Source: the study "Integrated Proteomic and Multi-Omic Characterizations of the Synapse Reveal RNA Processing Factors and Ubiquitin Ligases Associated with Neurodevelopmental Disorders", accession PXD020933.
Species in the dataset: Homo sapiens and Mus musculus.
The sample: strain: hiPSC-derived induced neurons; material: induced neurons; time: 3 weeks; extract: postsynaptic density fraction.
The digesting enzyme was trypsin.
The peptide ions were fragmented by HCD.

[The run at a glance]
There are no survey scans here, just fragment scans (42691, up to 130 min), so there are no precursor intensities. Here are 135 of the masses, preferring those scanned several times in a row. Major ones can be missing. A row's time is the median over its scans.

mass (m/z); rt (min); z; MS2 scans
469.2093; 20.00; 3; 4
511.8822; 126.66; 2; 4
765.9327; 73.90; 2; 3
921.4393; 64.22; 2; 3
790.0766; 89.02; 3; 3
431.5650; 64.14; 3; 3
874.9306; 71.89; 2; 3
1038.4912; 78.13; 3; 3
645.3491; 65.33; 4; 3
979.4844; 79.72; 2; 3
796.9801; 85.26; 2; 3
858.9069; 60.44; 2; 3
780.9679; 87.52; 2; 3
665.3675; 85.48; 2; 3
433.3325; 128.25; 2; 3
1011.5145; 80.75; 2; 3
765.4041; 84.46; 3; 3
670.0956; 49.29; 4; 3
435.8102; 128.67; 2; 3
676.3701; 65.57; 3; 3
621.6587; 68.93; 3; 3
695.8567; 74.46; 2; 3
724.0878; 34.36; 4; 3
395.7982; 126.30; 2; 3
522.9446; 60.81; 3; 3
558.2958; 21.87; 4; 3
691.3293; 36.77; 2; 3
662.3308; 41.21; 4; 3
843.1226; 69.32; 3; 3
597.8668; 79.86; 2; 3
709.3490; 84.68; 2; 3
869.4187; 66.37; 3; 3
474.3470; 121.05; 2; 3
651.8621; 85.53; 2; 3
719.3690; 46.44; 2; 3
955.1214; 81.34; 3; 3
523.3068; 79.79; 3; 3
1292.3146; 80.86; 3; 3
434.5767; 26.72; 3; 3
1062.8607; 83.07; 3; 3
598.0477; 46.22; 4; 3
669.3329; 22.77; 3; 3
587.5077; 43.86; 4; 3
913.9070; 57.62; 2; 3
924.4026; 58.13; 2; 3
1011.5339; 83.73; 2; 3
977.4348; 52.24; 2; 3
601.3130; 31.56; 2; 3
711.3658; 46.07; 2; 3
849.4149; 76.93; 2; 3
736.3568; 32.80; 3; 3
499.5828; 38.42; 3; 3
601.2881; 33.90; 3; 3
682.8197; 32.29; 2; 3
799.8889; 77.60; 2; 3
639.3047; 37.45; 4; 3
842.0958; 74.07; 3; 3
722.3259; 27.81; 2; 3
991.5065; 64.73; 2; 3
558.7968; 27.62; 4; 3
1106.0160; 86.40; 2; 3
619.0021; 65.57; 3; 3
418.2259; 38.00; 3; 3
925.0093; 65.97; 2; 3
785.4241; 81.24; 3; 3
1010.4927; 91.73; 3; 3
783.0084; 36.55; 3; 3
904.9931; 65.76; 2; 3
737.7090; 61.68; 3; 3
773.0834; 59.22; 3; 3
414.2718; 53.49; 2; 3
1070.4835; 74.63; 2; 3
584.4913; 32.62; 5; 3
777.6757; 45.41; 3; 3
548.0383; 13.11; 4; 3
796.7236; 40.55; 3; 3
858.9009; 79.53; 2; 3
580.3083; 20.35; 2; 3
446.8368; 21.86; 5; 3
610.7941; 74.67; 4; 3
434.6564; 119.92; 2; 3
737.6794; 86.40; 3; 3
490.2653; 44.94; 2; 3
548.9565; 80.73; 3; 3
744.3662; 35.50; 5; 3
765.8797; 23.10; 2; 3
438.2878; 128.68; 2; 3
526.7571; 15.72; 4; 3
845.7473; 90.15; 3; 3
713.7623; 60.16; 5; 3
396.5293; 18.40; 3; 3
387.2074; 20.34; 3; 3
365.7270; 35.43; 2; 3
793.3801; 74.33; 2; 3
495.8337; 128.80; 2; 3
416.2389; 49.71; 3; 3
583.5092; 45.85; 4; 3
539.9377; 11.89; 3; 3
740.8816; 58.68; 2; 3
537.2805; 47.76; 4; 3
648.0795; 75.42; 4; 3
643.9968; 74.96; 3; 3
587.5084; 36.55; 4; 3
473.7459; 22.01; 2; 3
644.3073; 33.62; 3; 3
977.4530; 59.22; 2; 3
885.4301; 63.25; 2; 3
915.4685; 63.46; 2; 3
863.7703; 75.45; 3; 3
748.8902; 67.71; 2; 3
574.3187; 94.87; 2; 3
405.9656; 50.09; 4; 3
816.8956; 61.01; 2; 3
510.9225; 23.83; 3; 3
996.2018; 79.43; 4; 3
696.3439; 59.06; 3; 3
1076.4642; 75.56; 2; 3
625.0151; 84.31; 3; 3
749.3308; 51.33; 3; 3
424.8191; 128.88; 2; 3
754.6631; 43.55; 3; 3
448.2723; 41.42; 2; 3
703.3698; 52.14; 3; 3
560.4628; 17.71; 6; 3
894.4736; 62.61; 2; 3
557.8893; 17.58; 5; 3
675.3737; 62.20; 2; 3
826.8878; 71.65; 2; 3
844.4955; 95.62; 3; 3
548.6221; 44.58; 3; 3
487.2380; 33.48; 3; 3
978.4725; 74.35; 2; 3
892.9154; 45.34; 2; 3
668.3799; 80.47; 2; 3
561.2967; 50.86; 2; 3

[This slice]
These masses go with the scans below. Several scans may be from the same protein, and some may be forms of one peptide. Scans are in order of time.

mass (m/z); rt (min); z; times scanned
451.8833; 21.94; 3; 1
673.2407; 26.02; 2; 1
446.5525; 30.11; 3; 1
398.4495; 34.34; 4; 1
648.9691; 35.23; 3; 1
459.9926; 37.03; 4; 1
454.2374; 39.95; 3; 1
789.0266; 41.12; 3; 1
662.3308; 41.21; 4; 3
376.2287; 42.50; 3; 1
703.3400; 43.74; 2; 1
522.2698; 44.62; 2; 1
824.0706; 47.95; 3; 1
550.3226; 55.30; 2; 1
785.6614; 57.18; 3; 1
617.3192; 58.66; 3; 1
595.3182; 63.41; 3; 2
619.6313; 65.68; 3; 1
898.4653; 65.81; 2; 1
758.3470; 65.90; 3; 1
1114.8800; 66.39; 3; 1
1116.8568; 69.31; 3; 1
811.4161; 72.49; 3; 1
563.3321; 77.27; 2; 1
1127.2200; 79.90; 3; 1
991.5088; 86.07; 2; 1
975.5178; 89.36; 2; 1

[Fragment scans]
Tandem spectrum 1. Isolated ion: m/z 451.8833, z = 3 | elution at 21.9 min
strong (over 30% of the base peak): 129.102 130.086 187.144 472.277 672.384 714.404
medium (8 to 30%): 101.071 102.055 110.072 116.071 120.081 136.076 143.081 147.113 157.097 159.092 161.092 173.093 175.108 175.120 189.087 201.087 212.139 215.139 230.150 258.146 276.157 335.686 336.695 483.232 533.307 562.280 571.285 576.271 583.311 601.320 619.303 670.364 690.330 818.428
First choice: TTWM(+15.99)KADEVEK [secure, 99%]
Assigned peaks:
* 147.113 = y1
* 276.157 = y2
* 619.303 = y5
* 690.330 = y6
* 818.428 = y7
* 483.232 = y8(2+)
* 576.271 = y9(2+)
* 129.102 = y1-18
* 130.086 = y1-17
* 258.146 = y2-18
* 175.108 = a2
* 102.055 = Imm-E
* 159.092 = Imm-W

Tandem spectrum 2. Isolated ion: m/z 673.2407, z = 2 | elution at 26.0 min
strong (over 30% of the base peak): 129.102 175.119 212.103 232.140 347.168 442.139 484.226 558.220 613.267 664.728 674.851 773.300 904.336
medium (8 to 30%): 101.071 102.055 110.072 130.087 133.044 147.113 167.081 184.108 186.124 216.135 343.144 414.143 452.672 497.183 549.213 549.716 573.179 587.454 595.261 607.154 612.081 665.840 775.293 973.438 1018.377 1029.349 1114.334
First choice: C(+39.99)SPNMC(+57.02)EHDGR [favoured, 75%]
Assigned peaks:
* 175.119 = y1
* 232.140 = y2
* 347.168 = y3
* 484.226 = y4
* 613.267 = y5
* 773.300 = y6
* 904.336 = y7
* 452.672 = y7(2+)
* 1018.377 = y8
* 558.220 = y9(2+)
* 442.139 = b4
* 573.179 = b5
* 1114.334 = b9
* 595.261 = y5-18
* 549.213 = y9-18(2+)
* 414.143 = a4
* 664.728 = precursor-17(2+)
* 184.108 = int(PN-28)
* 212.103 = int(PN)
* 343.144 = int(PNM)
* 102.055 = Imm-E
* 110.072 = Imm-H
* 133.044 = Imm-C(cam)

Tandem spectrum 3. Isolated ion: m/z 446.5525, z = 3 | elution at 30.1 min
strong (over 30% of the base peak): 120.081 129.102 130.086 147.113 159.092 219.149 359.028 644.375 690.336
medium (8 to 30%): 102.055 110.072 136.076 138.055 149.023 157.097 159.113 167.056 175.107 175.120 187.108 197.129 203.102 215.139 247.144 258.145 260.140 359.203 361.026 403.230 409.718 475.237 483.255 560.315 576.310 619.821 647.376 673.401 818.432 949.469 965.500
Relative to scan 1, this peptide measures about 15.99 Da lighter. The peaks in common include scan 1's y1, y6 and y7. Shifted by that mass, divided by the ion's charge: scan 1's y8(2+) to 475.237.
First choice: TTWMKADEVEK [secure, 99%]
Assigned peaks:
* 147.113 = y1
* 690.336 = y6
* 818.432 = y7
* 409.718 = y7(2+)
* 949.469 = y8
* 475.237 = y8(2+)
* 203.102 = b2
* 129.102 = y1-18
* 130.086 = y1-17
* 258.145 = y2-18
* 175.107 = a2
* 102.055 = Imm-E
* 159.092 = Imm-W

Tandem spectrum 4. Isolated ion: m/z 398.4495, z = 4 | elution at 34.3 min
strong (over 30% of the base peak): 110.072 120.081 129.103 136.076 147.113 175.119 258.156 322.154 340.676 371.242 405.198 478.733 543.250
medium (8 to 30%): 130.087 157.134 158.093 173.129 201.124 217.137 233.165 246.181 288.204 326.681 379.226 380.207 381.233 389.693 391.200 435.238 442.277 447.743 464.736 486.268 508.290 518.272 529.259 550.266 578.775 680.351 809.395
First choice: SRLGEHEFEALM(+15.99)R [secure, 99%]
Assigned peaks:
* 175.119 = y1
* 322.154 = y2
* 435.238 = y3
* 680.351 = b6
* 340.676 = b6(2+)
* 809.395 = b7
* 405.198 = b7(2+)
* 478.733 = b8(2+)
* 543.250 = b9(2+)
* 578.775 = b10(2+)
* 158.093 = y1-17
* 258.156 = y2-64
* 371.242 = y3-64
* 442.277 = y4-64
* 110.072 = Imm-H
* 120.081 = Imm-F

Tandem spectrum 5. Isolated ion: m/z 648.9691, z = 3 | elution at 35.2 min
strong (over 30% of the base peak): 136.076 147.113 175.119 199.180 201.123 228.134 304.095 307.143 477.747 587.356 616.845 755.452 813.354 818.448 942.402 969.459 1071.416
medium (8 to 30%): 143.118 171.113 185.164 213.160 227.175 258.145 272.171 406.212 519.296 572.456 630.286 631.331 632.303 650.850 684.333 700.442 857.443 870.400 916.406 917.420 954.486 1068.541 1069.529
First choice: IGAQSHGDNSC(+57.02)GIEIVC(+57.02)K [probable, 90%]
Assigned peaks:
* 147.113 = y1
* 307.143 = y2
* 406.212 = y3
* 519.296 = y4
* 818.448 = y7
* 916.406 = y17(2+)
* 171.113 = b2
* 143.118 = a2

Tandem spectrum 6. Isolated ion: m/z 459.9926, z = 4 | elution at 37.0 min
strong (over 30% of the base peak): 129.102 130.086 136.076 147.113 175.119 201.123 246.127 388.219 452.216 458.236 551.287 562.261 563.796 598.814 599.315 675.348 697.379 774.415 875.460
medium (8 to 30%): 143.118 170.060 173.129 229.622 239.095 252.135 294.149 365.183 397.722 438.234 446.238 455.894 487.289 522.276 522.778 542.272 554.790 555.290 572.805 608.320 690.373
First choice: C(+57.02)IIHLHTPATAAVSAM(+15.99)K [secure, 99%]
Assigned peaks:
* 147.113 = y1
* 294.149 = y2
* 365.183 = y3
* 452.216 = y4
* 551.287 = y5
* 774.415 = b6
* 875.460 = b7
* 438.234 = b7(2+)
* 522.276 = b9(2+)
* 572.805 = b10(2+)
* 608.320 = b11(2+)
* 129.102 = y1-18
* 130.086 = y1-17
* 388.219 = y4-64
* 487.289 = y5-64
* 675.348 = y7-18
* 563.796 = b10-18(2+)
* 599.315 = b11-18(2+)
* 246.127 = a2
* 522.778 = b9(2+) iso1

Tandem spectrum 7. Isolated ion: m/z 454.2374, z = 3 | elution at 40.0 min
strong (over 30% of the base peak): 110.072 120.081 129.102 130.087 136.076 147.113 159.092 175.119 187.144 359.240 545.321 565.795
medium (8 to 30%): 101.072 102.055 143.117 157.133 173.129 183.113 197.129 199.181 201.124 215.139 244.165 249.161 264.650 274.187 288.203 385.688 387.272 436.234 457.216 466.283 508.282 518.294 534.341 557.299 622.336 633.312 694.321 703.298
First choice: KGNN(+0.98)SSNIWALR [outside chance, 30%]; KGN(+0.98)NSSNIWALR [outside chance, 30%]; KGNNSSN(+0.98)IWALR [outside chance, 25%]
Too few site-determining ions to place the modification firmly.
Assigned peaks for the first candidate:
* 175.119 = y1
* 288.203 = y2
* 359.240 = y3
* 545.321 = y4
* 703.298 = b7
* 264.650 = y4-17(2+)
* 159.092 = Imm-W

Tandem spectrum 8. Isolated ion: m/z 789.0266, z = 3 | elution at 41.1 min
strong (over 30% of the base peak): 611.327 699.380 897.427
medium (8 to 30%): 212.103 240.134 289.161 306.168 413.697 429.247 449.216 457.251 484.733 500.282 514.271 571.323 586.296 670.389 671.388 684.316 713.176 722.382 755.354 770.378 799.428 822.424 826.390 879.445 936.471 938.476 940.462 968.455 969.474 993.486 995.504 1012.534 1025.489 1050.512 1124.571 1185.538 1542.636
First choice: (+43.01)-MDRPAAAAAAGC(+57.02)EGGGGPNPGPAGGR [outside chance, 35%]
Assigned peaks:
* 289.161 = y3
* 457.251 = y5
* 514.271 = y6
* 611.327 = y7
* 306.168 = y7(2+)
* 822.424 = y9
* 879.445 = y10
* 936.471 = y11
* 993.486 = y12
* 1050.512 = y13
* 969.474 = b10
* 212.103 = int(GGP)
* 240.134 = int(PAA)

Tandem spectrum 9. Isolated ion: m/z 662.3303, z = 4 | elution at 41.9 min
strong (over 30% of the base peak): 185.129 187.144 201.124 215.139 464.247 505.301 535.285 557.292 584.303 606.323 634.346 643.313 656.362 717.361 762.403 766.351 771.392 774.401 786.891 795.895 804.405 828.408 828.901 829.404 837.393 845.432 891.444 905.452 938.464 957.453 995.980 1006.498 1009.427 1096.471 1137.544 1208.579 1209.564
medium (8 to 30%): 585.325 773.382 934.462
First choice: unassigned

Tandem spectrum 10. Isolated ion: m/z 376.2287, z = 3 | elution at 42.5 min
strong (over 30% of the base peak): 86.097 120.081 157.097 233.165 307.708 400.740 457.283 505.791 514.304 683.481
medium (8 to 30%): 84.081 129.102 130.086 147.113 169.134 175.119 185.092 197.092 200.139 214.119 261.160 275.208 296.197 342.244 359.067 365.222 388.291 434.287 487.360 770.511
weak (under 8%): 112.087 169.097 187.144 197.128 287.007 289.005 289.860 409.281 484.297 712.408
First choice: VNIADLAVRR [secure, 99%]
Assigned peaks:
* 175.119 = y1
* 307.708 = y5(2+)
* 365.222 = y6(2+)
* 400.740 = y7(2+)
* 457.283 = y8(2+)
* 514.304 = y9(2+)
* 214.119 = b2
* 484.297 = y4-17
* 712.408 = y6-17
* 505.791 = y9-17(2+)
* 197.092 = b2-17
* 86.097 = Imm-L/I
* 112.087 = Imm-R-17
Further peaks fit a co-eluting peptide: FLPSPVVIKK/3 at m/z 376.58, with y1 147.113, b2 261.160, y2 275.208, y3 388.291, y4 487.360, y6 683.481, y7 770.511

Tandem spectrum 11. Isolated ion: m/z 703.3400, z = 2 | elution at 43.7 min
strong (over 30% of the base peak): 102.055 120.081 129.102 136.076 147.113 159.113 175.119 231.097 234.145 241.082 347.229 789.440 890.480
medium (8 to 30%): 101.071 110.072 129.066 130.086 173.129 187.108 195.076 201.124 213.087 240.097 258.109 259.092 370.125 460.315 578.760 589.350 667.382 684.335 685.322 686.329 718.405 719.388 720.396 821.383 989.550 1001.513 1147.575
First choice: EEEQTAEEILSK [secure, 99%]
Assigned peaks:
* 147.113 = y1
* 234.145 = y2
* 347.229 = y3
* 460.315 = y4
* 589.350 = y5
* 718.405 = y6
* 789.440 = y7
* 890.480 = y8
* 1147.575 = y10
* 259.092 = b2
* 129.102 = y1-18
* 130.086 = y1-17
* 1001.513 = y9-17
* 241.082 = b2-18
* 370.125 = b3-18
* 102.055 = a1
* 231.097 = a2
* 173.129 = int(LS-28)
* 201.124 = int(LS)
* 240.097 = int(EQ-18)
* 258.109 = int(EQ)
* 101.071 = Imm-Q

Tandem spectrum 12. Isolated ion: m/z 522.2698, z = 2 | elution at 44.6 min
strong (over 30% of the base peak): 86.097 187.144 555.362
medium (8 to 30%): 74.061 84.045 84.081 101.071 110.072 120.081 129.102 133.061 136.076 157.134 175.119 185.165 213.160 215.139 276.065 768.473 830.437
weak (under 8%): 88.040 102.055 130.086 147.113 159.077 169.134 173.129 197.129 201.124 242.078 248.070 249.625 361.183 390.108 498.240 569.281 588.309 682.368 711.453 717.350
First choice: DC(+57.02)GGVPALVR [secure, 99%]
Assigned peaks:
* 175.119 = y1
* 555.362 = y5
* 711.453 = y7
* 768.473 = y8
* 276.065 = b2
* 390.108 = b4
* 88.040 = a1
* 248.070 = a2
* 86.097 = Imm-L/I

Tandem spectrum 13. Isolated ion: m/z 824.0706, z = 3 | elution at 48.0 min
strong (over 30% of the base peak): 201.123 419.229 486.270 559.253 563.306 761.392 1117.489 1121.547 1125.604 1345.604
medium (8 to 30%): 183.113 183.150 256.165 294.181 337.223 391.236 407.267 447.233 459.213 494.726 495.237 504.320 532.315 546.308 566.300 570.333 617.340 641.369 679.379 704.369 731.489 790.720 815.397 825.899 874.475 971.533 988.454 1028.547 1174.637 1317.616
First choice: EVPGADRYQEAEPGPLGSAVGSQR [probable, 90%]
Assigned peaks:
* 447.233 = y4
* 617.340 = y6
* 704.369 = y7
* 761.392 = y8
* 874.475 = y9
* 971.533 = y10
* 486.270 = y10(2+)
* 1028.547 = y11
* 1125.604 = y12
* 563.306 = y12(2+)
* 1121.547 = y22(2+)
* 1345.604 = b12
* 201.123 = a2
* 1317.616 = a12

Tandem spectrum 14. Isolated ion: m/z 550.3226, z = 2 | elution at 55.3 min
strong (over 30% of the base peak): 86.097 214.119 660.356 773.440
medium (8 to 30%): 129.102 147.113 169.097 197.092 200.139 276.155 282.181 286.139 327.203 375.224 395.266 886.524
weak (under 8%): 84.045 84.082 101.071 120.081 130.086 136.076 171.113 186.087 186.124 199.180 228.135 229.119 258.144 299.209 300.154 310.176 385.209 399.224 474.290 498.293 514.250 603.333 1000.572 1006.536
First choice: VNILGEVVEK [secure, 99%]
Assigned peaks:
* 147.113 = y1
* 276.155 = y2
* 375.224 = y3
* 474.290 = y4
* 603.333 = y5
* 660.356 = y6
* 773.440 = y7
* 886.524 = y8
* 1000.572 = y9
* 214.119 = b2
* 327.203 = b3
* 129.102 = y1-18
* 130.086 = y1-17
* 258.144 = y2-18
* 197.092 = b2-17
* 310.176 = b3-17
* 186.124 = a2
* 299.209 = a3
* 171.113 = int(LG)
* 200.139 = int(NI-28)
* 228.135 = int(NI)
* 229.119 = int(EV)
* 286.139 = int(GEV)
* 300.154 = int(LGE)
* 385.209 = int(GEVV)
* 399.224 = int(LGEV)
* 84.045 = Imm-E-18
* 84.082 = Imm-K-17
* 86.097 = Imm-L/I

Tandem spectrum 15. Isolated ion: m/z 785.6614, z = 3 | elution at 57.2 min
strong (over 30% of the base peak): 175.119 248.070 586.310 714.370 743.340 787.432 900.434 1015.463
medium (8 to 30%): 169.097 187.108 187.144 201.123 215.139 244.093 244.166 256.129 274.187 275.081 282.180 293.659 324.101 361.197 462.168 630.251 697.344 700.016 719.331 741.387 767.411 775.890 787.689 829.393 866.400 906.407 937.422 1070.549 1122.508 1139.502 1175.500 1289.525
First choice: SC(+57.02)VDPALYC(+57.02)NC(+57.02)DADQPQWR [secure, 99%]
Assigned peaks:
* 175.119 = y1
* 361.197 = y2
* 586.310 = y4
* 293.659 = y4(2+)
* 714.370 = y5
* 829.393 = y6
* 900.434 = y7
* 1015.463 = y8
* 1175.500 = y9
* 1289.525 = y10
* 248.070 = b2
* 462.168 = b4
* 630.251 = b6
* 743.340 = b7
* 906.407 = b8
* 697.344 = y5-17
* 169.097 = int(PA)
* 244.093 = int(DQ)
* 275.081 = int(C(+57.02)N)
* 282.180 = int(PAL)
* 324.101 = int(YC(+57.02))

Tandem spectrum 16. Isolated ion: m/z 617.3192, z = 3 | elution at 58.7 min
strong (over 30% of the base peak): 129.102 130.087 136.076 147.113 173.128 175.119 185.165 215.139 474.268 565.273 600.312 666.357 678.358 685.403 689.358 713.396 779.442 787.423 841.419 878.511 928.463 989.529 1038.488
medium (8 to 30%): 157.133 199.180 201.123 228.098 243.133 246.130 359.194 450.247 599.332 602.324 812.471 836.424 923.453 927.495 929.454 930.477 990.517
First choice: RVGTEGLVDSFSQGLER [secure, 99%]
Assigned peaks:
* 175.119 = y1
* 474.268 = y4
* 602.324 = y5
* 689.358 = y6
* 836.424 = y7
* 923.453 = y8
* 1038.488 = y9
* 600.312 = b6
* 713.396 = b7
* 812.471 = b8
* 927.495 = b9
* 685.403 = a7

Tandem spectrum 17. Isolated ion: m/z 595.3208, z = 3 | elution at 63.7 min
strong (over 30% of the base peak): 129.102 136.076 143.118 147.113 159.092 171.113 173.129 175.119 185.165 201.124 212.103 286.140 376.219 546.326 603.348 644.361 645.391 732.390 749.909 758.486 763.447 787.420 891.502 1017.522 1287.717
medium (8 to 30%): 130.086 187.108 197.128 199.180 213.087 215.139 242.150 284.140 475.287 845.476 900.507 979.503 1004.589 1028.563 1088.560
First choice: IGDPNPWLQIDLM(+15.99)KK [secure, 99%]
Assigned peaks:
* 147.113 = y1
* 763.447 = y6
* 891.502 = y7
* 1004.589 = y8
* 1287.717 = y10
* 644.361 = y10(2+)
* 749.909 = y12(2+)
* 171.113 = b2
* 286.140 = b3
* 129.102 = y1-18
* 130.086 = y1-17
* 143.118 = a2
* 159.092 = Imm-W

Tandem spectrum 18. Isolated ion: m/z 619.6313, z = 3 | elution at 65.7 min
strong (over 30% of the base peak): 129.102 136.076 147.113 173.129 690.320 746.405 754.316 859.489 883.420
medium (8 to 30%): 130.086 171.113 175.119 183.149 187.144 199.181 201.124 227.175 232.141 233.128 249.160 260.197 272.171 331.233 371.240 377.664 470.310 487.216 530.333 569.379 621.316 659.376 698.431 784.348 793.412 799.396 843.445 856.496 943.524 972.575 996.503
First choice: GKYFVTFPYPYM(+15.99)N(+0.98)GR [uncertain, 45%]
Assigned peaks:
* 175.119 = y1
* 232.141 = y2
* 754.316 = y6
* 377.664 = y6(2+)
* 843.445 = b7
* 690.320 = y6-64
* 136.076 = Imm-Y

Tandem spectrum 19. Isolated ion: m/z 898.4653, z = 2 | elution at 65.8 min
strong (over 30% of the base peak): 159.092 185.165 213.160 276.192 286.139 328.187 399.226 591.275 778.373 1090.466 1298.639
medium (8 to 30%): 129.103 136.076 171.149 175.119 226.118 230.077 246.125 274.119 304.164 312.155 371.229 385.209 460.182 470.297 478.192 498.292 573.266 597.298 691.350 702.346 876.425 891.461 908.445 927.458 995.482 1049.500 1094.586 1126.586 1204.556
First choice: LVDAVGDAKPQPVDSWV [secure, 99%]
Assigned peaks:
* 304.164 = y2
* 702.346 = y6
* 927.458 = y8
* 1126.586 = y10
* 1298.639 = y12
* 213.160 = b2
* 328.187 = b3
* 399.226 = b4
* 498.292 = b5
* 1094.586 = b11
* 185.165 = a2
* 371.229 = a4
* 470.297 = a5
* 226.118 = int(PQ)
* 246.125 = int(SW-28)
* 274.119 = int(SW)
* 286.139 = int(VDA)
* 312.155 = int(PVD)
* 385.209 = int(VDAV)
* 159.092 = Imm-W

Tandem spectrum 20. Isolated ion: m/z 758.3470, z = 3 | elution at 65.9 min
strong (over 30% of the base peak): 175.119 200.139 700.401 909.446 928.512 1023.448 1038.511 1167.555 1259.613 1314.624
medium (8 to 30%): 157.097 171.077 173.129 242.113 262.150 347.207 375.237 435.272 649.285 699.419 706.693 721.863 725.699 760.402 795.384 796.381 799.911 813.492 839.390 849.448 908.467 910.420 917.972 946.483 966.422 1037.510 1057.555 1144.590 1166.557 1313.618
First choice: TSAPSGVFLENM(+15.99)GGPYC(+57.02)QWR [uncertain, 60%]
Assigned peaks:
* 175.119 = y1
* 649.285 = y4
* 966.422 = y7
* 1023.448 = y8
* 171.077 = b2-18
* 242.113 = b3-18
Further peaks fit a co-eluting peptide: AKFEELNMDLFR/2 at m/z 756.88, with b2 200.139, b3 347.207, y3 435.272, y6 795.384, y7 908.467, y8 1037.510, y9 1166.557, y10 1313.618

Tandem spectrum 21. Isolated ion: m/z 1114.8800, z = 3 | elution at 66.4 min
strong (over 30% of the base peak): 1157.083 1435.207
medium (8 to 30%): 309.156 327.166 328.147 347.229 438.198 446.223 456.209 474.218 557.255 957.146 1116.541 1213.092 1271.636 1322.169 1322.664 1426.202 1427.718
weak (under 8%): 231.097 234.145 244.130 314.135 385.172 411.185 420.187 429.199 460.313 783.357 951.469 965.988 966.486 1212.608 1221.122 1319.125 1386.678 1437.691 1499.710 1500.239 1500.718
Compared with scan 11, the neutral mass is about 1936.95 Da heavier. Recurring here: scan 11's y2, y3 and y4.
First choice: AATTEPETTQPEGVVVNGREEEQTAEEILSK [probable, 90%]
Assigned peaks:
* 234.145 = y2
* 347.229 = y3
* 460.313 = y4
* 965.988 = y17(2+)
* 1157.083 = y21(2+)
* 1221.122 = y22(2+)
* 1271.636 = y23(2+)
* 1322.169 = y24(2+)
* 1386.678 = y25(2+)
* 1435.207 = y26(2+)
* 244.130 = b3
* 474.218 = b5
* 1212.608 = y22-17(2+)
* 1426.202 = y26-18(2+)
* 327.166 = b4-18
* 456.209 = b5-18
* 783.357 = b8-18
* 446.223 = a5
* 231.097 = int(TE)
* 429.199 = int(TTEP)
* 557.255 = int(PETTQ)
* 966.486 = y17(2+) iso1
* 1322.664 = y24(2+) iso1

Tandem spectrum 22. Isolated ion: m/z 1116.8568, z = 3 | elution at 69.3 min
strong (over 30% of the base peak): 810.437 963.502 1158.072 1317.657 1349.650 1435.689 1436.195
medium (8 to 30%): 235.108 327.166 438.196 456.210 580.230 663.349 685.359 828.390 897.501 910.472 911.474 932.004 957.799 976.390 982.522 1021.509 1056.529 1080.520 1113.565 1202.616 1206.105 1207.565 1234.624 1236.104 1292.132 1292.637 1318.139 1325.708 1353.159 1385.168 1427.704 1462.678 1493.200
First choice: AYEDTADDGGELADERPAFPM(+15.99)VTAPLAQPER [probable, 90%]
Assigned peaks:
* 810.437 = y7
* 982.522 = y9
* 1325.708 = y12
* 663.349 = y12(2+)
* 963.502 = y17(2+)
* 1056.529 = y19(2+)
* 1206.105 = y22(2+)
* 1234.624 = y23(2+)
* 1292.132 = y24(2+)
* 1349.650 = y25(2+)
* 1385.168 = y26(2+)
* 1435.689 = y27(2+)
* 1493.200 = y28(2+)
* 235.108 = b2
* 580.230 = b5
* 1202.616 = y23-64(2+)
* 1353.159 = y26-64(2+)
* 1292.637 = y24(2+) iso1
* 1436.195 = y27(2+) iso1

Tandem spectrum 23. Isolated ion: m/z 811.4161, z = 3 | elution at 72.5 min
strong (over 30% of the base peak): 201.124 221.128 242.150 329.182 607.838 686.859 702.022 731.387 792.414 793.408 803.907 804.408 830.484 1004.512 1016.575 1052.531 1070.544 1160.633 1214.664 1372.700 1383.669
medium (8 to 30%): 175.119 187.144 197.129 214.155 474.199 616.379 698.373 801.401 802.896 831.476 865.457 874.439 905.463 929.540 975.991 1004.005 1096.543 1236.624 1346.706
First choice: GALSPGGFDDSTLPLVDKSLEGEK [probable, 90%]
Assigned peaks:
* 905.463 = y8
* 1004.512 = y9
* 1214.664 = y11
* 607.838 = y11(2+)
* 1004.005 = y19(2+)
* 1052.531 = y20(2+)
* 242.150 = b3
* 329.182 = b4
* 1070.544 = b22-17(2+)
* 214.155 = a3
* 474.199 = int(PGGFD)

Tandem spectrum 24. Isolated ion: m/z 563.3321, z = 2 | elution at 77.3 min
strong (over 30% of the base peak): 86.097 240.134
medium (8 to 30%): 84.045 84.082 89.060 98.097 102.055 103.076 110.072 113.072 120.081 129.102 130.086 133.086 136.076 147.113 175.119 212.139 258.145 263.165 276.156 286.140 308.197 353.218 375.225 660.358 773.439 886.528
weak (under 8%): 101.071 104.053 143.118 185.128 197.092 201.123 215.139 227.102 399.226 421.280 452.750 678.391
Relative to scan 14, the neutral mass is about 26.02 Da heavier. Shared peaks include that scan's y1, y2, y3, y6, y7 and y8. Moved by the same mass: scan 14's b2 to 240.134, b3 to 353.218.
First choice: (+26.02)-VNILGEVVEK [probable, 85%]
Assigned peaks:
* 147.113 = y1
* 276.156 = y2
* 375.225 = y3
* 660.358 = y6
* 773.439 = y7
* 886.528 = y8
* 240.134 = b2
* 353.218 = b3
* 129.102 = y1-18
* 130.086 = y1-17
* 258.145 = y2-18
* 98.097 = a1
* 212.139 = a2
* 286.140 = int(GEV)
* 399.226 = int(LGEV)
* 84.045 = Imm-E-18
* 84.082 = Imm-K-17
* 86.097 = Imm-L/I
* 102.055 = Imm-E

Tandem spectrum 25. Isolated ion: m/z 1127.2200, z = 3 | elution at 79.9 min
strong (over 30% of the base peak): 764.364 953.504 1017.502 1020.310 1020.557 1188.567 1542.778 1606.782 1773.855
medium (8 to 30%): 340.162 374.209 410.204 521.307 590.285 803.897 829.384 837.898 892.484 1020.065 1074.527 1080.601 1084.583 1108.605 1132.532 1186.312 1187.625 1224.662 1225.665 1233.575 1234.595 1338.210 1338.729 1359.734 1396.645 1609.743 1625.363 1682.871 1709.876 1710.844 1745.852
First choice: SSSGM(+15.99)PIRIENPNQFVPLYTDPQEVLEM(+15.99)R [probable, 90%]
Assigned peaks:
* 1017.502 = y8
* 1132.532 = y9
* 1233.575 = y10
* 1396.645 = y11
* 1606.782 = y13
* 803.897 = y13(2+)
* 1074.527 = b10
* 1188.567 = b11
* 764.364 = b14(2+)
* 837.898 = b15(2+)
* 1773.855 = b16
* 953.504 = y8-64
* 1542.778 = y13-64
* 829.384 = b15-17(2+)
* 1745.852 = a16
* 340.162 = int(PNQ)
* 374.209 = int(PLY)
* 590.285 = int(PLYTD)

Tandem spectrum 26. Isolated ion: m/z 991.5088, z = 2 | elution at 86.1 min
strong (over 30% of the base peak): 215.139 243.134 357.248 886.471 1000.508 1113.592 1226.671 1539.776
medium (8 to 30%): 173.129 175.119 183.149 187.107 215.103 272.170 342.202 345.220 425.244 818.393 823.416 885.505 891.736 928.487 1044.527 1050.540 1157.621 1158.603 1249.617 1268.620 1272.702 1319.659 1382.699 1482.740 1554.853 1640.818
First choice: ELVTGTLW(+31.99)NLSSYEPLK [probable, 90%]
Assigned peaks:
* 357.248 = y3
* 823.416 = y7
* 1050.540 = y9
* 1268.620 = y10
* 1482.740 = y12
* 1539.776 = y13
* 1640.818 = y14
* 243.134 = b2
* 342.202 = b3
* 425.244 = b4-18
* 215.139 = a2

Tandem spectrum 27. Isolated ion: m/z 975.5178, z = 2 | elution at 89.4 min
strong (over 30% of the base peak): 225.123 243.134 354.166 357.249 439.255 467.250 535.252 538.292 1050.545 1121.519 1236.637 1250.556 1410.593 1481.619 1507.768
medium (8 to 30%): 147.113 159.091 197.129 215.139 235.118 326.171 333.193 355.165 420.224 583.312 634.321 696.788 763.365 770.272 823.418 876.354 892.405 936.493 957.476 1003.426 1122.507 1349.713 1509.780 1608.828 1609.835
Compared with scan 26, the neutral mass is about 31.98 Da lighter. Shared peaks include scan 26's b2, y3, y7 and y9. Moved by the same mass: that scan's y10 to 1236.637, y13 to 1507.768, y14 to 1608.828.
First choice: ELVTGTLWNLSSYEPLK [secure, 99%]
Assigned peaks:
* 147.113 = y1
* 357.249 = y3
* 823.418 = y7
* 936.493 = y8
* 1050.545 = y9
* 1236.637 = y10
* 1349.713 = y11
* 1507.768 = y13
* 1608.828 = y14
* 243.134 = b2
* 225.123 = b2-18
* 583.312 = b6-18
* 215.139 = a2
* 159.091 = Imm-W
* 1609.835 = y14 iso1

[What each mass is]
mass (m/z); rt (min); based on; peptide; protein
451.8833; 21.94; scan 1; TTWM(+15.99)KADEVEK; ADD2
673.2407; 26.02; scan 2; C(+39.99)SPNMC(+57.02)EHDGR (uncertain); CNTNAP1, if the peptide is right
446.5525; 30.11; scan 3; TTWMKADEVEK; ADD2
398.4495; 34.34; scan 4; SRLGEHEFEALM(+15.99)R; ADD2
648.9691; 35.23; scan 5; IGAQSHGDNSC(+57.02)GIEIVC(+57.02)K; MTMR1
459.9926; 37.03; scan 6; C(+57.02)IIHLHTPATAAVSAM(+15.99)K; ADD2
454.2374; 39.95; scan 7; KGNN(+0.98)SSNIWALR (site uncertain); ADD2
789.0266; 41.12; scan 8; (+43.01)-MDRPAAAAAAGC(+57.02)EGGGGPNPGPAGGR (only a guess); MTMR1, if the peptide is right
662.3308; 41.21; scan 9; no label; -
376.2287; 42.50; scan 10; VNIADLAVRR; CNTNAP1
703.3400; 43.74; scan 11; EEEQTAEEILSK; ADD2
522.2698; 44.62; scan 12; DC(+57.02)GGVPALVR; ARVCF
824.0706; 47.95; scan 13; EVPGADRYQEAEPGPLGSAVGSQR; ARVCF
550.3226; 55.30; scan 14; VNILGEVVEK; ADD2
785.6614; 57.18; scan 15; SC(+57.02)VDPALYC(+57.02)NC(+57.02)DADQPQWR; CNTNAP1
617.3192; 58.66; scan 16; RVGTEGLVDSFSQGLER; PPP6R2
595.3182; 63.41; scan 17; IGDPNPWLQIDLM(+15.99)KK; CNTNAP1
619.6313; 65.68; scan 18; GKYFVTFPYPYM(+15.99)N(+0.98)GR (only a guess); LARS1, if the peptide is right
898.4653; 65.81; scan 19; LVDAVGDAKPQPVDSWV; ARVCF
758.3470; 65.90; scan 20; TSAPSGVFLENM(+15.99)GGPYC(+57.02)QWR (uncertain); CNTNAP1, if the peptide is right
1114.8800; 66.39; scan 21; AATTEPETTQPEGVVVNGREEEQTAEEILSK; ADD2
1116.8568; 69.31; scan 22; AYEDTADDGGELADERPAFPM(+15.99)VTAPLAQPER; ARVCF
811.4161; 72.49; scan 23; GALSPGGFDDSTLPLVDKSLEGEK; ARVCF
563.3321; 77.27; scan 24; (+26.02)-VNILGEVVEK; ADD2
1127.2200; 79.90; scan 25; SSSGM(+15.99)PIRIENPNQFVPLYTDPQEVLEM(+15.99)R; ADD2
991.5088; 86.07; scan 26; ELVTGTLW(+31.99)NLSSYEPLK; ARVCF
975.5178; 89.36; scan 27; ELVTGTLWNLSSYEPLK; ARVCF

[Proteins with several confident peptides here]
- Scans 1, 3, 4, 6, 7, 11, 14, 21, 24 and 25: 8 peptides of Beta-adducin (ADD2, P35612). These scans cover residues 77-88, 188-197, 224-240, 358-370, 460-499 and 634-664 of its 726 residues.
- Scans 10, 15 and 17: 3 peptides of Contactin-associated protein 1 (CNTNAP1, P78357). These scans cover residues 65-79, 332-341 and 722-740 of its 1384 residues. Scans 2 and 20 may belong here too.
- Scans 12, 13, 19, 22, 23, 26 and 27: 6 peptides of Splicing regulator ARVCF (ARVCF, O00192). These scans cover residues 300-330, 441-450, 462-478, 585-608, 861-884 and 946-962 of its 962 residues.